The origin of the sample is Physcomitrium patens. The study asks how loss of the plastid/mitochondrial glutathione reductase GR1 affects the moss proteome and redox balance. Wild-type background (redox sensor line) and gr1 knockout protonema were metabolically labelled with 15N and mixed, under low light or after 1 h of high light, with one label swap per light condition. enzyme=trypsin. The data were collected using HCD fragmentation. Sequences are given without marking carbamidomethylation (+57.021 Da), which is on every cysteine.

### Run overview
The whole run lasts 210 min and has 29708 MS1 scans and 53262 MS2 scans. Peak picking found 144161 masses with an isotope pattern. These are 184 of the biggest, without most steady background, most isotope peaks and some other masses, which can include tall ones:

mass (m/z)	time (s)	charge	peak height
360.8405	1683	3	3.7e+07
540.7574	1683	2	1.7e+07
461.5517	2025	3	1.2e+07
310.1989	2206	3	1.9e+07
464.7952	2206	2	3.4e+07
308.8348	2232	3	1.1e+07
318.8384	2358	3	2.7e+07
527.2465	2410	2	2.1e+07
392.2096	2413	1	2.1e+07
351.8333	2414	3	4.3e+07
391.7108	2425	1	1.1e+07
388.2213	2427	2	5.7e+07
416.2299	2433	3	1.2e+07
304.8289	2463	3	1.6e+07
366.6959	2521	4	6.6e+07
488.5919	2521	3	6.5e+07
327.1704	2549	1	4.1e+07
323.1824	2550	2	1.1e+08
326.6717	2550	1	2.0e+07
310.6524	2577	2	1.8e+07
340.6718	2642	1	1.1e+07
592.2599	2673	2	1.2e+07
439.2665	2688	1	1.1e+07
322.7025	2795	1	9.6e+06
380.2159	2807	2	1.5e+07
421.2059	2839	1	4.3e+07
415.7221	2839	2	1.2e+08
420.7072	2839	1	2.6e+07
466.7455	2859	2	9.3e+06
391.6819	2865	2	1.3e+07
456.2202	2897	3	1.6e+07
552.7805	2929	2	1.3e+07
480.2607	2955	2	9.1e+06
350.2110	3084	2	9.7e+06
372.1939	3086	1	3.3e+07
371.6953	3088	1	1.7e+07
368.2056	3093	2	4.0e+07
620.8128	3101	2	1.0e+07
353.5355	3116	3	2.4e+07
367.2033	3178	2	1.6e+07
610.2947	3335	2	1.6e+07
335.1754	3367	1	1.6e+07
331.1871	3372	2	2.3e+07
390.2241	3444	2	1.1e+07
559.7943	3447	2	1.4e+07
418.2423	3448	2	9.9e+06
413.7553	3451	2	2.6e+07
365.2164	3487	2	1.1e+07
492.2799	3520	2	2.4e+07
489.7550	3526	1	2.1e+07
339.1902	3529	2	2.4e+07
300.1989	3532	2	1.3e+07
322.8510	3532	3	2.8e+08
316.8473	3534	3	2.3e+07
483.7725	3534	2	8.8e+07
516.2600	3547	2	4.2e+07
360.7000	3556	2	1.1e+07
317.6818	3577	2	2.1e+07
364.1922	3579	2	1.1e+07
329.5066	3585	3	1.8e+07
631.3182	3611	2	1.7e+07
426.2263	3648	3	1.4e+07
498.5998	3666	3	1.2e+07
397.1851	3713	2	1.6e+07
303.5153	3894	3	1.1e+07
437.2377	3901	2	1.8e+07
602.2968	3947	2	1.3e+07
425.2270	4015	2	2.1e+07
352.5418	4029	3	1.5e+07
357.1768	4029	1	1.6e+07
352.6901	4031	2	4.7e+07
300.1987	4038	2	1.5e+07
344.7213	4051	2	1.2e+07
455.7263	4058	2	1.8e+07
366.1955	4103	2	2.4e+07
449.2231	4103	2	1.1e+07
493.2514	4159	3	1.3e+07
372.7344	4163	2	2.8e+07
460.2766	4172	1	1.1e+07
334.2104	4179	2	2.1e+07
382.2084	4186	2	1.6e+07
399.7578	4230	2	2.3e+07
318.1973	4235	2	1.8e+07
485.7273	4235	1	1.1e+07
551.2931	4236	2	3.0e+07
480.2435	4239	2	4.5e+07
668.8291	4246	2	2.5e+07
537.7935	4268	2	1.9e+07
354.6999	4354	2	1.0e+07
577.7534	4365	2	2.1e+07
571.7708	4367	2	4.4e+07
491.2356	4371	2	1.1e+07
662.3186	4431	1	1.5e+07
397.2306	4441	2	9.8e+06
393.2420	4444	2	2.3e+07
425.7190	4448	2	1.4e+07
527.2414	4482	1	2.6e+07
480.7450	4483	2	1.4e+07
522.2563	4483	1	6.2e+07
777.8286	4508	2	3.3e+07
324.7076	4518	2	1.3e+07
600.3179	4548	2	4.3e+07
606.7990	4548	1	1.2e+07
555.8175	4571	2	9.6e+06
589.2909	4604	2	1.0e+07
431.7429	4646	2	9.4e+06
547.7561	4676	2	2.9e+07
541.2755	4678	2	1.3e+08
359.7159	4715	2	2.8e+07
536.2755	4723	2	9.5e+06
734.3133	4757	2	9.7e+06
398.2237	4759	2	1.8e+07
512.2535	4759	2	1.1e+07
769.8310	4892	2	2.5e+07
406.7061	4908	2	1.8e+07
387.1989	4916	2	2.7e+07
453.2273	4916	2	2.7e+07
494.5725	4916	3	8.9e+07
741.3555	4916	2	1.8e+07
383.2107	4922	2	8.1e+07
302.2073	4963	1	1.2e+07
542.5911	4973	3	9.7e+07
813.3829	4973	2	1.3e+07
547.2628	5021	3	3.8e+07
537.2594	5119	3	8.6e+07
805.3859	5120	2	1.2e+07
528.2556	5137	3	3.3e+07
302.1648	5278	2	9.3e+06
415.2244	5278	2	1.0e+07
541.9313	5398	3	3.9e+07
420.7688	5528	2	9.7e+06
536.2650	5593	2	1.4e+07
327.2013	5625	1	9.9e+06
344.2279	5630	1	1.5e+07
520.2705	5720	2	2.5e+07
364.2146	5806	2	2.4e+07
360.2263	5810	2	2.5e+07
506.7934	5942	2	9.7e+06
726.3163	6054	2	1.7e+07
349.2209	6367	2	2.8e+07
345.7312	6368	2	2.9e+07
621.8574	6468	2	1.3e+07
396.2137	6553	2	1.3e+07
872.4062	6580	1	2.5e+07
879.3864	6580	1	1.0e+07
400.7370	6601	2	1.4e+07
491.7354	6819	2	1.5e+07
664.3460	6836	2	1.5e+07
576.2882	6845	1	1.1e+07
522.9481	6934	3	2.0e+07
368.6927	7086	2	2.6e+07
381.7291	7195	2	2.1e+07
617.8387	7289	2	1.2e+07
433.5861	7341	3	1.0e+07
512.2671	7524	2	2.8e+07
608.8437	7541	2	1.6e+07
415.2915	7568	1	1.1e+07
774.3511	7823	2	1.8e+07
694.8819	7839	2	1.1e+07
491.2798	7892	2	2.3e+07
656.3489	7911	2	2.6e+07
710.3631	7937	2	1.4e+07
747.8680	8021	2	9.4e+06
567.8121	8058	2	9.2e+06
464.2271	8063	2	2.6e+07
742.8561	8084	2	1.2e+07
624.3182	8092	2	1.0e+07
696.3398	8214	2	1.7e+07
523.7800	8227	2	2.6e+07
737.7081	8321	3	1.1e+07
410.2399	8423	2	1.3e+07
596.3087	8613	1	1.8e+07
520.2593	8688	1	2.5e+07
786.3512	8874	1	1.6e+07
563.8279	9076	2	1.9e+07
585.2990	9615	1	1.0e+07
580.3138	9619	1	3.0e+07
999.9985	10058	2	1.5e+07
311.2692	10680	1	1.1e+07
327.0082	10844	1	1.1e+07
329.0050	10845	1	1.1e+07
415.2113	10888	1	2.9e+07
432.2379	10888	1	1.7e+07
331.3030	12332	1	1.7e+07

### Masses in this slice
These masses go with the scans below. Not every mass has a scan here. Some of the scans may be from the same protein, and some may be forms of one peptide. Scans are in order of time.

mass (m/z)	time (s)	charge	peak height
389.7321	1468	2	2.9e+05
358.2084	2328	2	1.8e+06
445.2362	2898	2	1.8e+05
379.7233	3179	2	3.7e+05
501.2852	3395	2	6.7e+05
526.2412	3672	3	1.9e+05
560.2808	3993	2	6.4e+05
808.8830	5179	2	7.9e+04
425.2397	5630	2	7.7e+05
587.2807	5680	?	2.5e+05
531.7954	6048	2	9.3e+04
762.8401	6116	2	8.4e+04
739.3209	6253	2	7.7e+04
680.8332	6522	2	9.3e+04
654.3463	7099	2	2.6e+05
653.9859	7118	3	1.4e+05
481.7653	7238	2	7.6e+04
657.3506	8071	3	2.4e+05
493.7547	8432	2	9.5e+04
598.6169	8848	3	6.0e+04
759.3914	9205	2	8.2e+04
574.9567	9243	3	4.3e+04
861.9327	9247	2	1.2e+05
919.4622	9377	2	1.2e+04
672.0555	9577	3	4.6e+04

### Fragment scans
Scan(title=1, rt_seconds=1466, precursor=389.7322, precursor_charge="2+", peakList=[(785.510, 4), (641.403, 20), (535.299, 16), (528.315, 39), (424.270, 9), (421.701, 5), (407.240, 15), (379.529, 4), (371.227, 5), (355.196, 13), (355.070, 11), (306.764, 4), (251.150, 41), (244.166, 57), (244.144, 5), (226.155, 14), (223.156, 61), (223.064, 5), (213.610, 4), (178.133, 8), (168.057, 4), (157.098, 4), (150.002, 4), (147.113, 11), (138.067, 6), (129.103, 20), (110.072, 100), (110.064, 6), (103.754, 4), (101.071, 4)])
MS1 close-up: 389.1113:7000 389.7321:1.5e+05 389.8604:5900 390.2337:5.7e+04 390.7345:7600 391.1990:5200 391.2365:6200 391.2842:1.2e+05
Interpreted peaks: 147.113: y1 +K, 244.166: y2 +P, 528.315: y5 +GVQ, 641.403: y6 +I, 251.150: b2 +HI, 407.240: b4 +GV, 535.299: b5 +Q, 129.103: y1-H2O, 226.155: y2-H2O, 355.196: y3-NH3, 223.156: a2, 157.098: internal GV, 101.071: Imm-Q, 110.072: Imm-H
Peptide call: HIGVQPK [almost certain]
From: Long-chain-fatty-acid--CoA ligase (LOC112282871, A9TF59)

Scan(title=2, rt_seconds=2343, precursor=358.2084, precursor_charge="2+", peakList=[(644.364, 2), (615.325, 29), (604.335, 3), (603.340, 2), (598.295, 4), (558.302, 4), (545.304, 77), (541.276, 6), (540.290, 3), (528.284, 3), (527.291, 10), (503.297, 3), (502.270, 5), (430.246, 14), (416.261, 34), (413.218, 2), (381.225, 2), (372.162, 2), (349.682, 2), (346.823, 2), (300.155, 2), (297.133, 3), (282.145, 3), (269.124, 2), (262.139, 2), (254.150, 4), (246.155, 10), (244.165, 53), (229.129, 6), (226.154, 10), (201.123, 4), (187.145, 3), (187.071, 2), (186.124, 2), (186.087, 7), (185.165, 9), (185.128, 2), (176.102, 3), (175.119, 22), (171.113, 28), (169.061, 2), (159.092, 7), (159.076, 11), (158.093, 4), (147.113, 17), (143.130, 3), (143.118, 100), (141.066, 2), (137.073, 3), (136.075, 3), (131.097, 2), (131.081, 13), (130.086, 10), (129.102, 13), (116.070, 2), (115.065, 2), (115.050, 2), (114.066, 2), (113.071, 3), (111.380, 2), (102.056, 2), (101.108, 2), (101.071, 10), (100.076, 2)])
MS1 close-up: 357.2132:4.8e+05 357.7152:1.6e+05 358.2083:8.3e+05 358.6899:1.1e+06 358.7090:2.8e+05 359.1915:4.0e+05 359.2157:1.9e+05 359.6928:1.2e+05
Interpreted peaks: no ion series assigned
Peptide call: not identified

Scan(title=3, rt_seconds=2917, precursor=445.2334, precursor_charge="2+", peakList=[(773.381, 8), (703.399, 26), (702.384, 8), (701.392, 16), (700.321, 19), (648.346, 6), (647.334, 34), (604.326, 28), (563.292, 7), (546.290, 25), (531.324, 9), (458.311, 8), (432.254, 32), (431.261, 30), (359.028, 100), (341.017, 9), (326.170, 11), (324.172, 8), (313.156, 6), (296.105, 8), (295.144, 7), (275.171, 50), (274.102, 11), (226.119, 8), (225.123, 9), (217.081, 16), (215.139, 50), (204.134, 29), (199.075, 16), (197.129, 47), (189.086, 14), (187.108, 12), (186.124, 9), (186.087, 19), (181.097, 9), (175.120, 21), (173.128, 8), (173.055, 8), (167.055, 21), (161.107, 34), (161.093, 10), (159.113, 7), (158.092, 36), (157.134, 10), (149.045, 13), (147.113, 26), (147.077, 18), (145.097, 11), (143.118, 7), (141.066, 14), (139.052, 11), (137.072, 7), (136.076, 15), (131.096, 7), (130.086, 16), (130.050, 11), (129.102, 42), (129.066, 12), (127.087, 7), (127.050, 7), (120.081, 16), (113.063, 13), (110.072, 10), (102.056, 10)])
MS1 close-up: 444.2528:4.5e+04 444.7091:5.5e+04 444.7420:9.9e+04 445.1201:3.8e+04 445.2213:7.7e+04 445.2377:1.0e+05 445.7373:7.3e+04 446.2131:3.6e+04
Interpreted peaks: 147.113: y1 +K, 204.134: y2 +G, 275.171: y3 +A, 431.261: y5 +GV, 546.290: y6 +D, 647.334: y7 +T, 324.172: y7++, 129.102: y1-H2O, 130.086: y1-NH3, 186.124: y2-H2O, 187.108: y2-NH3, 225.123: b2-H2O, 326.170: b3-H2O, 102.056: a1, 215.139: a2, 274.102: internal TDG
Peptide call: EITDGVAGK [almost certain]
From: Long-chain-fatty-acid--CoA ligase (LOC112282871, A9TF59)

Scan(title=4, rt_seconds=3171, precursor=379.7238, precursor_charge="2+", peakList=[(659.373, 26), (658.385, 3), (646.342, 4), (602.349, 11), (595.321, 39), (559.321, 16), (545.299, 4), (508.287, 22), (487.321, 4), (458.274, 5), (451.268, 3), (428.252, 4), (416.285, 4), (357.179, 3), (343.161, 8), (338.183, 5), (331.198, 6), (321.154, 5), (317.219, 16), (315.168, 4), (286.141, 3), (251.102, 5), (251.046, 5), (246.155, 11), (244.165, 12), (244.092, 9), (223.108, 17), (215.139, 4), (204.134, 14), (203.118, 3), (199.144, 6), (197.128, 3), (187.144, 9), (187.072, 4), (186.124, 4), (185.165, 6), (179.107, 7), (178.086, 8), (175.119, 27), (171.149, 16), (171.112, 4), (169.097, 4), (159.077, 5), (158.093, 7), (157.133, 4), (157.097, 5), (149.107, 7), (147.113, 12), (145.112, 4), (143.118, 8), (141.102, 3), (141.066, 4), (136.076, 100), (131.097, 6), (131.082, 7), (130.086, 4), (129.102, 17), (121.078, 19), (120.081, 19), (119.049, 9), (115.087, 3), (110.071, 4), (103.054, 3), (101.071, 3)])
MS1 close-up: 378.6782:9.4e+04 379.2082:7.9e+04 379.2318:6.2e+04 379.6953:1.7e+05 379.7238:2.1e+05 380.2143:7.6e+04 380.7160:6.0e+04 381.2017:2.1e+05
Interpreted peaks: 147.113: y1 +K, 204.134: y2 +G, 317.219: y3 +L, 416.285: y4 +V, 487.321: y5 +A, 244.165: y5++, 602.349: y6 +D, 659.373: y7 +G, 157.097: b2 +VG, 343.161: b4 +DA, 130.086: y1-NH3, 186.124: y2-H2O, 129.102: a2, 315.168: a4, 244.092: internal GDA, 286.141: internal DAV
Peptide call: VGDAVLGK [almost certain]
From: Long-chain-fatty-acid--CoA ligase (LOC112282871, A9TF59)

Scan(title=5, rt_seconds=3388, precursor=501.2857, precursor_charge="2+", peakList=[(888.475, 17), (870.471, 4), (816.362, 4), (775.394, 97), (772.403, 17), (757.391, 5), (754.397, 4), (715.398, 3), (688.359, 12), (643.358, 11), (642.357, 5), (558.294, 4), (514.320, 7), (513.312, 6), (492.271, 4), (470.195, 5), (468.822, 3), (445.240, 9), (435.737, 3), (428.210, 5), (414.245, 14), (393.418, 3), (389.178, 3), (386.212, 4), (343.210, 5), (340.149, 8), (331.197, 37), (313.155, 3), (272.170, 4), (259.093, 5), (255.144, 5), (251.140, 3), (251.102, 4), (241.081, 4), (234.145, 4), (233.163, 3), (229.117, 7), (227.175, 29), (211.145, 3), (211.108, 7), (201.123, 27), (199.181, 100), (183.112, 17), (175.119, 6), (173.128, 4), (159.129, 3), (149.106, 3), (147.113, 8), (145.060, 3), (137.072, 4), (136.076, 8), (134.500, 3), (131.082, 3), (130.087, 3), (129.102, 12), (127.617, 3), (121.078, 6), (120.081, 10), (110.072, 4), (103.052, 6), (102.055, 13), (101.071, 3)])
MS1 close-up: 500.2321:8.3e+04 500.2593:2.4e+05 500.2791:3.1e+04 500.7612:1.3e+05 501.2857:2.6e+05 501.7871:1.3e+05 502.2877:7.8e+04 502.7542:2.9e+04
Interpreted peaks: 147.113: y1 +K, 234.145: y2 +S, 331.197: y3 +P, 445.240: y4 +N, 688.359: y7 +GSV, 775.394: y8 +S, 888.475: y9 +L, 227.175: b2 +IL, 129.102: y1-H2O, 130.087: y1-NH3, 428.210: y4-NH3, 870.471: y9-H2O, 435.737: y9-H2O++, 199.181: a2, 145.060: internal SG, 173.128: internal LS-CO, 183.112: internal LS-H2O, 201.123: internal LS
Peptide call: ILSGSVNPSK [almost certain]
From: protein disulfide-isomerase (LOC112281717, A0A2K1KP63)
Probable co-eluting peptide: EVEEVAAPR (2+), giving 175.119: y1, 229.117: b2, 272.170: y2, 343.210: y3, 414.245: y4, 513.312: y5, 642.357: y6

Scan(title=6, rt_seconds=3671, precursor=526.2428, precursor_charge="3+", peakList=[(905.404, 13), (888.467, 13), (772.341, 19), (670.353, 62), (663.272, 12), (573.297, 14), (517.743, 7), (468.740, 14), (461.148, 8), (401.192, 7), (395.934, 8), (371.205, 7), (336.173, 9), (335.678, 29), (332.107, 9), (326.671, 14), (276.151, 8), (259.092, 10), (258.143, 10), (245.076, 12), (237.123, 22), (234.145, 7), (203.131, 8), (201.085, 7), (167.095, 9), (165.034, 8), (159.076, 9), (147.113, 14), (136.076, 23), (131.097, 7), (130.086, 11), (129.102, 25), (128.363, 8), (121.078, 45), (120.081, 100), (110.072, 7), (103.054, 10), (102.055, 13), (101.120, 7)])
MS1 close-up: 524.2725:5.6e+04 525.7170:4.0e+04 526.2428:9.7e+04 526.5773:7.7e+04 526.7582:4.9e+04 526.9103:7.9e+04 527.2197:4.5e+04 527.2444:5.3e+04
Interpreted peaks: 147.113: y1 +K, 234.145: y2 +S, 371.205: y3 +H, 573.297: y5 +TT, 670.353: y6 +P, 335.678: y6++, 888.467: y8 +AF, 129.102: y1-H2O, 130.086: y1-NH3, 326.671: y6-H2O++, 245.076: internal DE, 259.092: internal EE, 332.107: internal SDE, 102.055: Imm-E, 110.072: Imm-H, 120.081: Imm-F
Peptide call: VSDEEEAFPTTHSK [highly likely]
From: Formamidopyrimidine-DNA glycosylase catalytic domain-containing protein (LOC112276680, A0A2K1IHH8)

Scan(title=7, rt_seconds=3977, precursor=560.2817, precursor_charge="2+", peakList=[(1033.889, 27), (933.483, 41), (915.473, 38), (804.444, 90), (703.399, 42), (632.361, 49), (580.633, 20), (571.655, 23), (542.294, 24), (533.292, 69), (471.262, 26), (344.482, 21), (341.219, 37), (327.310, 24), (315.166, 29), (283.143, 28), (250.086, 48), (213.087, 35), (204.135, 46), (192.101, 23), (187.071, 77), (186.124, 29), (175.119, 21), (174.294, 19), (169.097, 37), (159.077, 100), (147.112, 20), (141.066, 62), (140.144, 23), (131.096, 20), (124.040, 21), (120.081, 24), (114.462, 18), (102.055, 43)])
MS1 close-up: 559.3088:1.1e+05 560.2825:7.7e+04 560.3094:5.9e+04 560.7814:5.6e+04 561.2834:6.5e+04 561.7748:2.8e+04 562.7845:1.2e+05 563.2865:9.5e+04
Interpreted peaks: 147.112: y1 +K, 204.135: y2 +G, 533.292: y5 +SLE, 632.361: y6 +V, 703.399: y7 +A, 804.444: y8 +T, 933.483: y9 +E, 187.071: b2 +GE, 186.124: y2-H2O, 315.166: y3-H2O, 915.473: y9-H2O, 159.077: a2, 102.055: Imm-E
Peptide call: GEETAVSLEGK [almost certain]
From: protein disulfide-isomerase (LOC112281717, A0A2K1KP63)

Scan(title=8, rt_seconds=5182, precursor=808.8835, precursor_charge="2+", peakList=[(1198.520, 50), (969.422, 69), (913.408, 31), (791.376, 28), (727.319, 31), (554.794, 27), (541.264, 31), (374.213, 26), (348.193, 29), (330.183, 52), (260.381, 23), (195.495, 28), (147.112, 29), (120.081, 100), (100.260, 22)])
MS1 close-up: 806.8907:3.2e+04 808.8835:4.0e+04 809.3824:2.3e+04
Interpreted peaks: 147.112: y1 +K, 541.264: y5, 727.319: y7 +GE, 969.422: y10 +GGQ, 1198.520: y12 +TQ, 348.193: b3 +LSF, 330.183: b3-H2O, 120.081: Imm-F
Peptide call: LSFATQGGQGEGSYSK [highly likely]
From: Uncharacterized protein (LOC112280553, A0A2K1KVS8)

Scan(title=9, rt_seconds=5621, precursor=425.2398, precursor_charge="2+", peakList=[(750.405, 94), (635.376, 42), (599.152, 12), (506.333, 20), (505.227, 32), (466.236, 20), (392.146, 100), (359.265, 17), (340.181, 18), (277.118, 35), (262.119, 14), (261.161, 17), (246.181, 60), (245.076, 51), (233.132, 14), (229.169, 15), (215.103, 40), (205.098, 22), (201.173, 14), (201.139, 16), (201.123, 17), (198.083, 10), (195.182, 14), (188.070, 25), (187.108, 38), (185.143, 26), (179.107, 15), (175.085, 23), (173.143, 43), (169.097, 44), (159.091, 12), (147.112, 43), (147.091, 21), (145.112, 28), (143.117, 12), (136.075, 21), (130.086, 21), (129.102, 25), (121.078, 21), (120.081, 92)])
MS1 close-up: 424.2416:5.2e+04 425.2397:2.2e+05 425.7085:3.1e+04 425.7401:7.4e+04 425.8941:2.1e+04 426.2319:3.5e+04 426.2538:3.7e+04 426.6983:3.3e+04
Interpreted peaks: 147.112: y1 +K, 246.181: y2 +V, 359.265: y3 +I, 506.333: y4 +F, 635.376: y5 +E, 750.405: y6 +D, 215.103: b2 +VD, 129.102: y1-H2O, 130.086: y1-NH3, 187.108: a2, 392.146: internal DEF, 505.227: internal DEFI, 120.081: Imm-F
Peptide call: VDEFIVK [almost certain]
From: protein disulfide-isomerase (LOC112281717, A0A2K1KP63)

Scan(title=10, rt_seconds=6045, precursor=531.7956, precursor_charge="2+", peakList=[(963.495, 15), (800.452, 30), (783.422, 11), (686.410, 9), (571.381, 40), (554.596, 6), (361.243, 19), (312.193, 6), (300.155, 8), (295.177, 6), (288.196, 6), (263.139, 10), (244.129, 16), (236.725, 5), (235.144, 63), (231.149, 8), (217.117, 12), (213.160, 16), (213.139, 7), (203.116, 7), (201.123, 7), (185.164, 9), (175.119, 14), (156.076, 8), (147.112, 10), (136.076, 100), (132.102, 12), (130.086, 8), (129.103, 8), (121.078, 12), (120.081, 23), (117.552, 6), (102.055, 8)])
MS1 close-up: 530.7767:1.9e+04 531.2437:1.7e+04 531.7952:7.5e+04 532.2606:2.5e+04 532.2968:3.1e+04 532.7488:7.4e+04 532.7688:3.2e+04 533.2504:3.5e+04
Interpreted peaks: 147.112: y1 +K, 361.243: y3 +TL, 571.381: y5 +PI, 686.410: y6 +D, 800.452: y7 +N, 263.139: b2 +VY, 129.103: y1-H2O, 130.086: y1-NH3, 783.422: y7-NH3, 235.144: a2, 312.193: internal PIT, 136.076: Imm-Y
Peptide call: VYNDPITLK [almost certain]
From: ATP-dependent 6-phosphofructokinase (LOC112291863, A0A2K1JJR9)

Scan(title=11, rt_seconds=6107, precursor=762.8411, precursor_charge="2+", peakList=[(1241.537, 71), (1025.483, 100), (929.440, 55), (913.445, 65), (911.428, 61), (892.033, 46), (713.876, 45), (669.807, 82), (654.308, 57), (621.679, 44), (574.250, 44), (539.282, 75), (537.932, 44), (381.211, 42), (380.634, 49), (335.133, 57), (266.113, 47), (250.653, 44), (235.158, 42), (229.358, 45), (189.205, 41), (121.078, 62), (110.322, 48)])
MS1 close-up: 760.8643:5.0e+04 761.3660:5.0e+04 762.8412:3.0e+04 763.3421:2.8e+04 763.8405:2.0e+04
Interpreted peaks: 381.211: y3 +SFK, 539.282: y5 +SA, 654.308: y6 +D, 1025.483: y9 +EEI, 1241.537: y11 +SE, 669.807: y12++ +P, 266.113: b3-H2O
Peptide call: EGPSEEEIDSASFK [highly likely]
From: Saccharopine dehydrogenase NADP binding domain-containing protein (LOC112285052, A0A2K1KCV0)

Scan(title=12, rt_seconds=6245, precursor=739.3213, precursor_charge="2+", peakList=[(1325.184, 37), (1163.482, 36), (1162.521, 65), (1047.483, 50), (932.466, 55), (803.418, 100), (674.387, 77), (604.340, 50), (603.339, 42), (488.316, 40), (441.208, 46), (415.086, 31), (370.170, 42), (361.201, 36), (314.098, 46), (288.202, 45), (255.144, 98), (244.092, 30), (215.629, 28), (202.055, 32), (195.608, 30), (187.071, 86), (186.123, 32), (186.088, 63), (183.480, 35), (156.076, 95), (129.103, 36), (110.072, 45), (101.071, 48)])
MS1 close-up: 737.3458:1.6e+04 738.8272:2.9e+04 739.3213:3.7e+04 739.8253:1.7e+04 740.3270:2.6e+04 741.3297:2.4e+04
Interpreted peaks: 288.202: y2 +LR, 488.316: y4 +SL, 603.339: y5 +D, 674.387: y6 +A, 803.418: y7 +E, 932.466: y8 +E, 1047.483: y9 +D, 1162.521: y10 +D, 186.088: b3 +GAG, 101.071: a2, 187.071: internal GE, 604.340: y5 isotope
Peptide call: GAGEDDEEADSLLR selected as M+1 [highly likely]
From: AP-4 complex subunit epsilon (LOC112289640, A0A7I4ACB1)

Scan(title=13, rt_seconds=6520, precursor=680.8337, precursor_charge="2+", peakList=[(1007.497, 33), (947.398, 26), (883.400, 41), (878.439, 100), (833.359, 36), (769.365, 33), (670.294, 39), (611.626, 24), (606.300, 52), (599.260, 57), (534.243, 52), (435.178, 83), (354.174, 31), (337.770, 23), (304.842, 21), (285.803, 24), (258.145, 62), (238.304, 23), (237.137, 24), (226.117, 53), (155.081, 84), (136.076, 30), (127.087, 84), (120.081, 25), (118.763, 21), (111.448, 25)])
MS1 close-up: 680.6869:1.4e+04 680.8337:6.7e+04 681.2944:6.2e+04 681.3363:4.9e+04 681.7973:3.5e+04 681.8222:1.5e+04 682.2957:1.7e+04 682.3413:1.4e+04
Interpreted peaks: 878.439: y7, 1007.497: y8 +E, 155.081: b2 +GP, 226.117: b3 +A, 354.174: b4 +Q, 127.087: a2, 120.081: Imm-F
Peptide call: GPAQEPDCFIVK [highly likely]
From: Long-chain-fatty-acid--CoA ligase (LOC112282871, A9TF59)

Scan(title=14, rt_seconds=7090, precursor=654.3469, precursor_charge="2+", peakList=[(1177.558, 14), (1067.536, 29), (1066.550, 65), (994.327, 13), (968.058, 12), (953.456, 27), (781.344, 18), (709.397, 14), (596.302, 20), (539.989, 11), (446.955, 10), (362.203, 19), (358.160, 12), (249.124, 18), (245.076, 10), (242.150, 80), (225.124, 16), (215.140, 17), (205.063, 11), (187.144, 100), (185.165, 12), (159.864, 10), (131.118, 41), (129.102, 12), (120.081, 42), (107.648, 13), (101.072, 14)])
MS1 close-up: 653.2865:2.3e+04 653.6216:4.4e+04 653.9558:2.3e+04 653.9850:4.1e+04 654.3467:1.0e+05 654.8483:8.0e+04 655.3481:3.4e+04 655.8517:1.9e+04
Interpreted peaks: 362.203: y3 +SQK, 596.302: y5 +YA, 709.397: y6 +I, 953.456: y8 +DE, 1066.550: y9 +I, 242.150: b2 +IQ, 129.102: y1-H2O, 225.124: b2-NH3, 358.160: internal IDE, 101.072: Imm-Q
Peptide call: IQIDEIYASQK [almost certain]
From: Long-chain-fatty-acid--CoA ligase (LOC112282871, A9TF59)

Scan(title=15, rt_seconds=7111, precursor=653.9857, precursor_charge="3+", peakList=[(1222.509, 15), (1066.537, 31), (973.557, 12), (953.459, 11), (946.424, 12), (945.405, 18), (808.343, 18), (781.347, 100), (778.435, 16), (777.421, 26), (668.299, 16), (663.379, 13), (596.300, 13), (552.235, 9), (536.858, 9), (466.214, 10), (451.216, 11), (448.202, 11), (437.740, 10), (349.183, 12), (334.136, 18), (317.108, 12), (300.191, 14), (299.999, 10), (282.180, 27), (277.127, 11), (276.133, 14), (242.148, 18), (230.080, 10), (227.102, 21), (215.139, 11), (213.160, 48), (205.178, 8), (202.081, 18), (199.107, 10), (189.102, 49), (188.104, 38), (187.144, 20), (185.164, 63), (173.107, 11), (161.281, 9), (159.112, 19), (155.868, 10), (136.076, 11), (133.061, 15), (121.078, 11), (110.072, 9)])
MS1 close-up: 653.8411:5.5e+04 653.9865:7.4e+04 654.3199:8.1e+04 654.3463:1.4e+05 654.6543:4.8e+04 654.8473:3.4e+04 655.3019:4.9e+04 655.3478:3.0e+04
Interpreted peaks: 349.183: y3 +SSR, 808.343: y8, 945.405: y9 +H, 1222.509: y11 +NY, 668.299: y12++ +L, 781.347: y14++ +PE, 213.160: b2 +LV, 300.191: b3 +S, 282.180: b3-H2O, 185.164: a2, 110.072: Imm-H, 136.076: Imm-Y
Peptide call: LVSVPELNYHADSADSSR [highly likely]
From: Long-chain-fatty-acid--CoA ligase (LOC112282871, A9TF59)

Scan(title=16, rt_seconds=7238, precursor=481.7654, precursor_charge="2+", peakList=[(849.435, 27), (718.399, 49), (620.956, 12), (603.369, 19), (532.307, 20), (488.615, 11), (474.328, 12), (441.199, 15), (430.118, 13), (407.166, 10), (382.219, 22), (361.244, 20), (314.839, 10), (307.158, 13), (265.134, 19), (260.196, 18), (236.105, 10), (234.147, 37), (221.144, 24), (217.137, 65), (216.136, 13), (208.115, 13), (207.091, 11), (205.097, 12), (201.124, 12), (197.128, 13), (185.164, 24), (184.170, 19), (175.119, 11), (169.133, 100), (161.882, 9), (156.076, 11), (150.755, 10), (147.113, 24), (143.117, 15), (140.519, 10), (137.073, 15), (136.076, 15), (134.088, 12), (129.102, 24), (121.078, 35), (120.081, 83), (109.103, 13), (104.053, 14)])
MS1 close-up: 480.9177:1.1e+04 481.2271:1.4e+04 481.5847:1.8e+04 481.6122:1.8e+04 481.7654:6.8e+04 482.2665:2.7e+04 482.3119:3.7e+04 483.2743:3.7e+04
Interpreted peaks: 147.113: y1 +K, 260.196: y2 +L, 361.244: y3 +T, 474.328: y4 +L, 603.369: y5 +E, 718.399: y6 +D, 849.435: y7 +M, 129.102: y1-H2O, 217.137: a2, 104.053: Imm-M
Peptide call: LMDELTLK [almost certain]
From: RNA helicase (LOC112289042, A0A2K1JV19)

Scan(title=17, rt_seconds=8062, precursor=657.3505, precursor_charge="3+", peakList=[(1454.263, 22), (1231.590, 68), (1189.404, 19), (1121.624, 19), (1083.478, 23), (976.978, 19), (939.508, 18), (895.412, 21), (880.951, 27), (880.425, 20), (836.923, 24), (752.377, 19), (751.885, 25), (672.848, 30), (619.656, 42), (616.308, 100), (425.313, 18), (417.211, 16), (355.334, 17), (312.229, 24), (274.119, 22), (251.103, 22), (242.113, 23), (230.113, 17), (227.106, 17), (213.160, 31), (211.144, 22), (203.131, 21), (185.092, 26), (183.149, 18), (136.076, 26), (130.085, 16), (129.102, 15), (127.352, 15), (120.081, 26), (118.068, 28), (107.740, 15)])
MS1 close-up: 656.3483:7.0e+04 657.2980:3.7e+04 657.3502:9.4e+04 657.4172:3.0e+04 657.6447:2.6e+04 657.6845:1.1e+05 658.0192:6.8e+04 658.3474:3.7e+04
Interpreted peaks: 1231.590: y11, 616.308: y11++, 672.848: y12++ +L, 751.885: y14++ +SA, 836.923: y16++ +GL, 619.656: y18+++ +PS, 211.144: b2 +LP, 129.102: y1-H2O, 130.085: y1-NH3, 183.149: a2, 242.113: internal PSG, 120.081: Imm-F
Peptide call: LPSGLSALPESAFRPGNEK [highly likely]
From: Leucine-rich repeat-containing N-terminal plant-type domain-containing protein (LOC112273894, A0A7I4CB87)

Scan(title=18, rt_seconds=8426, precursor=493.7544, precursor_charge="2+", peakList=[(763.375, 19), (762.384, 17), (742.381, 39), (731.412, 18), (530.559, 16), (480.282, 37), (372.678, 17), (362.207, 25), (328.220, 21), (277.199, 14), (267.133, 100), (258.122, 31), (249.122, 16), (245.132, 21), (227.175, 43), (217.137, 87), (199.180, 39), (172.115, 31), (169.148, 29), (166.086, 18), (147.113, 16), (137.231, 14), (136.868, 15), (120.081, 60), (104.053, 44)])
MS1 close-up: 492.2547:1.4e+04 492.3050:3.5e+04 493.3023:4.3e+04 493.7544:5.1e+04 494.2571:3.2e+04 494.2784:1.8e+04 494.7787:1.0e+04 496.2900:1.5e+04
Interpreted peaks: 147.113: y1 +K, 480.282: y4 +YGL, 742.381: y6 +FD, 245.132: b2 +ML, 217.137: a2, 104.053: Imm-M, 120.081: Imm-F
Peptide call: MLFDYGLK [about even]
From: Long-chain-fatty-acid--CoA ligase (LOC112282871, A9TF59), if the peptide is right

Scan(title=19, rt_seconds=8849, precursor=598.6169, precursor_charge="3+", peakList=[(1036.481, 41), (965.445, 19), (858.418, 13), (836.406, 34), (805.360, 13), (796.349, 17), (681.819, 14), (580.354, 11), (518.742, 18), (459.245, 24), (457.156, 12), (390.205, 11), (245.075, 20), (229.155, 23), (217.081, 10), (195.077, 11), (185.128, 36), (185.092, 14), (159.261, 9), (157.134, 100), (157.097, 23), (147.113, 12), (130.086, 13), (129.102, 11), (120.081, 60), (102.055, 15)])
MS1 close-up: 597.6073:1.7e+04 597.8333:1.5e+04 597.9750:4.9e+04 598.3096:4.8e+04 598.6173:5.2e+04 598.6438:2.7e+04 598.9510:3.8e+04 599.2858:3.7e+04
Interpreted peaks: 459.245: y3 +HFR, 836.406: y6 +YVD, 965.445: y7 +E, 1036.481: y8 +A, 518.742: y8++, 805.360: y13++, 185.128: b2 +AL, 796.349: y13-H2O++, 157.134: a2, 217.081: internal TD, 245.075: internal DE, 102.055: Imm-E, 120.081: Imm-F
Peptide call: ALETDEVAEYVDHFR [highly likely]
From: NADH:flavin oxidoreductase/NADH oxidase N-terminal domain-containing protein (LOC112277486, A0A2K1IDL9)

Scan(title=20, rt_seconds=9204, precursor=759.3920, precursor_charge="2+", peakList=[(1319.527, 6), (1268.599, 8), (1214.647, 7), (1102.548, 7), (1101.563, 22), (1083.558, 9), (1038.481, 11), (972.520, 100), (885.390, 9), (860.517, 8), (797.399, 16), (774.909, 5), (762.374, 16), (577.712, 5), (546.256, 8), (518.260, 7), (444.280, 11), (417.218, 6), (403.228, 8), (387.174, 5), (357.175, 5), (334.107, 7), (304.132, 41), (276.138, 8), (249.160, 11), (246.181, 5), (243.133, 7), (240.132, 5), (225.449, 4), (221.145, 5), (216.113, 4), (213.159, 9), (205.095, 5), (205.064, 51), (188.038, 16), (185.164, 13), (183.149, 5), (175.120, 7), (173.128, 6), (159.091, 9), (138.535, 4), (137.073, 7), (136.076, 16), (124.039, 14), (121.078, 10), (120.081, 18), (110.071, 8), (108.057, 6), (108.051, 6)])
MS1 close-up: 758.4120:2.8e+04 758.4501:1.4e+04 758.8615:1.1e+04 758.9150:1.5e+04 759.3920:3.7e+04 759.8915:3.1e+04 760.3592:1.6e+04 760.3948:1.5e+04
Interpreted peaks: 175.120: y1 +R, 403.228: y3 +VE, 518.260: y4 +D, 762.374: y6 +PF, 972.520: y8 +PL, 1101.563: y9 +E, 1214.647: y10 +L, 205.064: b2 +GM[+15.9949], 304.132: b3 +V, 417.218: b4 +L, 546.256: b5 +E, 1083.558: y9-H2O, 276.138: a3, 185.164: internal VL-CO, 213.159: internal VL, 120.081: Imm-F
Peptide call: GM[+15.9949]VLEPLPFDVER [almost certain]
From: Long-chain-fatty-acid--CoA ligase (LOC112282871, A9TF59)

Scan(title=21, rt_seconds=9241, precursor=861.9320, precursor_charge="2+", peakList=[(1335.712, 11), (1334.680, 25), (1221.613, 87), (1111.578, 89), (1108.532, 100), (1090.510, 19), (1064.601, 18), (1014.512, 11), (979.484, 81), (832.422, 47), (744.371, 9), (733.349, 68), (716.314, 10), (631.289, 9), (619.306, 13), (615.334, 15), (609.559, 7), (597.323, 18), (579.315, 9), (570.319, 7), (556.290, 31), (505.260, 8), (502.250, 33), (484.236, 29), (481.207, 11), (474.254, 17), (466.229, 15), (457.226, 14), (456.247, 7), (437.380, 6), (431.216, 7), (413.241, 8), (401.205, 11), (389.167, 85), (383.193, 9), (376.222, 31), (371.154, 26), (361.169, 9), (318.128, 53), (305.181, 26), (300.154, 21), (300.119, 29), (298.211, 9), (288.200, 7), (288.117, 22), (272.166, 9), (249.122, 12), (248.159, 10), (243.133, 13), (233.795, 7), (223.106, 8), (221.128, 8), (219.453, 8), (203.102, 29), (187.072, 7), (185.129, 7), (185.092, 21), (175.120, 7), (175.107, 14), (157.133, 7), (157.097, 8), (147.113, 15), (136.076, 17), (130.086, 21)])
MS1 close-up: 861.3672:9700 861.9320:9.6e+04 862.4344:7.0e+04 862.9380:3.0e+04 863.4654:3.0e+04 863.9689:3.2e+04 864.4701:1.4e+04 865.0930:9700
Interpreted peaks: 147.113: y1 +K, 248.159: y2 +T, 305.181: y3 +G, 376.222: y4 +A, 505.260: y5 +E, 619.306: y6 +N, 733.349: y7 +N, 832.422: y8 +V, 979.484: y9 +F, 1108.532: y10 +E, 1221.613: y11 +L, 1334.680: y12 +L, 203.102: b2 +TT, 318.128: b3 +D, 389.167: b4 +A, 502.250: b5 +L, 615.334: b6 +L, 744.371: b7 +E, 130.086: y1-NH3, 716.314: y7-NH3, 1090.510: y10-H2O, 185.092: b2-H2O, 300.119: b3-H2O, 371.154: b4-H2O, 484.236: b5-H2O, 597.323: b6-H2O, 175.107: a2, 361.169: a4, 474.254: a5, 157.133: internal AL-CO, 185.129: internal AL, 187.072: internal DA, 243.133: internal LE, 288.117: internal TDA, 298.211: internal ALL, 300.154: internal DAL, 401.205: internal TDAL, 413.241: internal DALL
Peptide call: TTDALLEFVNNEAGTK [almost certain]
From: protein disulfide-isomerase (LOC112281717, A0A2K1KP63)

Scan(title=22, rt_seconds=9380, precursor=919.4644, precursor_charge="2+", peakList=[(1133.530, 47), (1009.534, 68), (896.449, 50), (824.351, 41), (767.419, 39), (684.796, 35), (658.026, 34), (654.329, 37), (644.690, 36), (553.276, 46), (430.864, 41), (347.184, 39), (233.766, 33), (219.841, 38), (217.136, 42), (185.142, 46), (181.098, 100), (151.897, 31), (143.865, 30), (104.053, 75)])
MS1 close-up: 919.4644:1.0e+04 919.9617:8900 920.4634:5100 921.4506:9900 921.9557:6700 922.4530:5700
Interpreted peaks: 553.276: y5, 767.419: y7 +TI, 896.449: y8 +E, 1009.534: y9 +I, 104.053: Imm-M
Peptide call: LGMIDGNQIETISFSGR [highly likely]
From: Formamidopyrimidine-DNA glycosylase catalytic domain-containing protein (LOC112276680, A0A2K1IHH8)

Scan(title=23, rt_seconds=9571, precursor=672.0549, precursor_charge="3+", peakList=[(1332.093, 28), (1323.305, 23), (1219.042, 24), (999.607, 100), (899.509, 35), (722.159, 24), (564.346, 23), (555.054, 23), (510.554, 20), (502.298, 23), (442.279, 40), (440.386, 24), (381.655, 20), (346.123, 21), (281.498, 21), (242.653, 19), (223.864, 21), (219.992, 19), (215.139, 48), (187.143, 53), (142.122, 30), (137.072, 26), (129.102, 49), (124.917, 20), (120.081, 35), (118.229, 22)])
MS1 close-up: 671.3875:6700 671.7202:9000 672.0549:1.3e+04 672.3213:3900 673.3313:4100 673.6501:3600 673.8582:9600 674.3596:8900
Interpreted peaks: 442.279: y4, 999.607: y9, 564.346: y10++ +K, 899.509: y16++, 215.139: b2 +IT, 187.143: a2, 346.123: internal TED, 120.081: Imm-F
Peptide call: ITEDLAELKPTIFVAVPR selected as M+2 [about even]
From: Long-chain-fatty-acid--CoA ligase (LOC112282871, A9TF59), if the peptide is right

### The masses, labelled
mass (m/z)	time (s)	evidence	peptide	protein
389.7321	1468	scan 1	HIGVQPK	Long-chain-fatty-acid--CoA ligase (A9TF59)
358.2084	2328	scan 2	no label	-
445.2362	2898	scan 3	EITDGVAGK	Long-chain-fatty-acid--CoA ligase (A9TF59)
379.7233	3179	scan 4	VGDAVLGK	Long-chain-fatty-acid--CoA ligase (A9TF59)
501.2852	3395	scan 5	ILSGSVNPSK	protein disulfide-isomerase (A0A2K1KP63)
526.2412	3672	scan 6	VSDEEEAFPTTHSK	Formamidopyrimidine-DNA glycosylase catalytic domain-containing protein (A0A2K1IHH8)
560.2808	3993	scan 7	GEETAVSLEGK	protein disulfide-isomerase (A0A2K1KP63)
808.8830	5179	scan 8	LSFATQGGQGEGSYSK	Uncharacterized protein (A0A2K1KVS8)
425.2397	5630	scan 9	VDEFIVK	protein disulfide-isomerase (A0A2K1KP63)
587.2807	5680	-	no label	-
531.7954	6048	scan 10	VYNDPITLK	ATP-dependent 6-phosphofructokinase (A0A2K1JJR9)
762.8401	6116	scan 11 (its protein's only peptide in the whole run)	EGPSEEEIDSASFK	Saccharopine dehydrogenase NADP binding domain-containing protein (A0A2K1KCV0) (rests on one peptide)
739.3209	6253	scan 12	GAGEDDEEADSLLR selected as M+1	AP-4 complex subunit epsilon (A0A7I4ACB1)
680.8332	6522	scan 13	GPAQEPDCFIVK	Long-chain-fatty-acid--CoA ligase (A9TF59)
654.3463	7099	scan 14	IQIDEIYASQK	Long-chain-fatty-acid--CoA ligase (A9TF59)
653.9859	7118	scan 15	LVSVPELNYHADSADSSR	Long-chain-fatty-acid--CoA ligase (A9TF59)
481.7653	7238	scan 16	LMDELTLK	RNA helicase (A0A2K1JV19)
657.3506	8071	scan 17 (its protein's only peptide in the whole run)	LPSGLSALPESAFRPGNEK	Leucine-rich repeat-containing N-terminal plant-type domain-containing protein (A0A7I4CB87) (rests on one peptide)
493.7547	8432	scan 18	MLFDYGLK (uncertain)	Long-chain-fatty-acid--CoA ligase (A9TF59), if the peptide is right
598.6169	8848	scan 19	ALETDEVAEYVDHFR	NADH:flavin oxidoreductase/NADH oxidase N-terminal domain-containing protein (A0A2K1IDL9)
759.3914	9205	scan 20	GM[+15.9949]VLEPLPFDVER	Long-chain-fatty-acid--CoA ligase (A9TF59)
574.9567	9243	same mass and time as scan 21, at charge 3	TTDALLEFVNNEAGTK	protein disulfide-isomerase (A0A2K1KP63)
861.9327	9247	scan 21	TTDALLEFVNNEAGTK	protein disulfide-isomerase (A0A2K1KP63)
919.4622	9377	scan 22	LGMIDGNQIETISFSGR	Formamidopyrimidine-DNA glycosylase catalytic domain-containing protein (A0A2K1IHH8)
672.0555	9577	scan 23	ITEDLAELKPTIFVAVPR selected as M+2 (uncertain)	Long-chain-fatty-acid--CoA ligase (A9TF59), if the peptide is right

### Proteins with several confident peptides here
- Scans 1, 3, 4, 13, 14, 15 and 20: 7 peptides of Long-chain-fatty-acid--CoA ligase (LOC112282871, A9TF59). These scans cover residues 2-21, 71-79, 101-107, 455-472, 621-633 and 653-663 of its 665 residues. Scans 18 and 23 may belong here too.
- Scans 5, 7, 9 and 21: 4 peptides of protein disulfide-isomerase (LOC112281717, A0A2K1KP63). These scans cover residues 124-139, 297-307 and 340-356 of its 367 residues.
- Scans 6 and 22: 2 peptides of Formamidopyrimidine-DNA glycosylase catalytic domain-containing protein (LOC112276680, A0A2K1IHH8). These scans cover residues 97-110 and 251-267 of its 518 residues.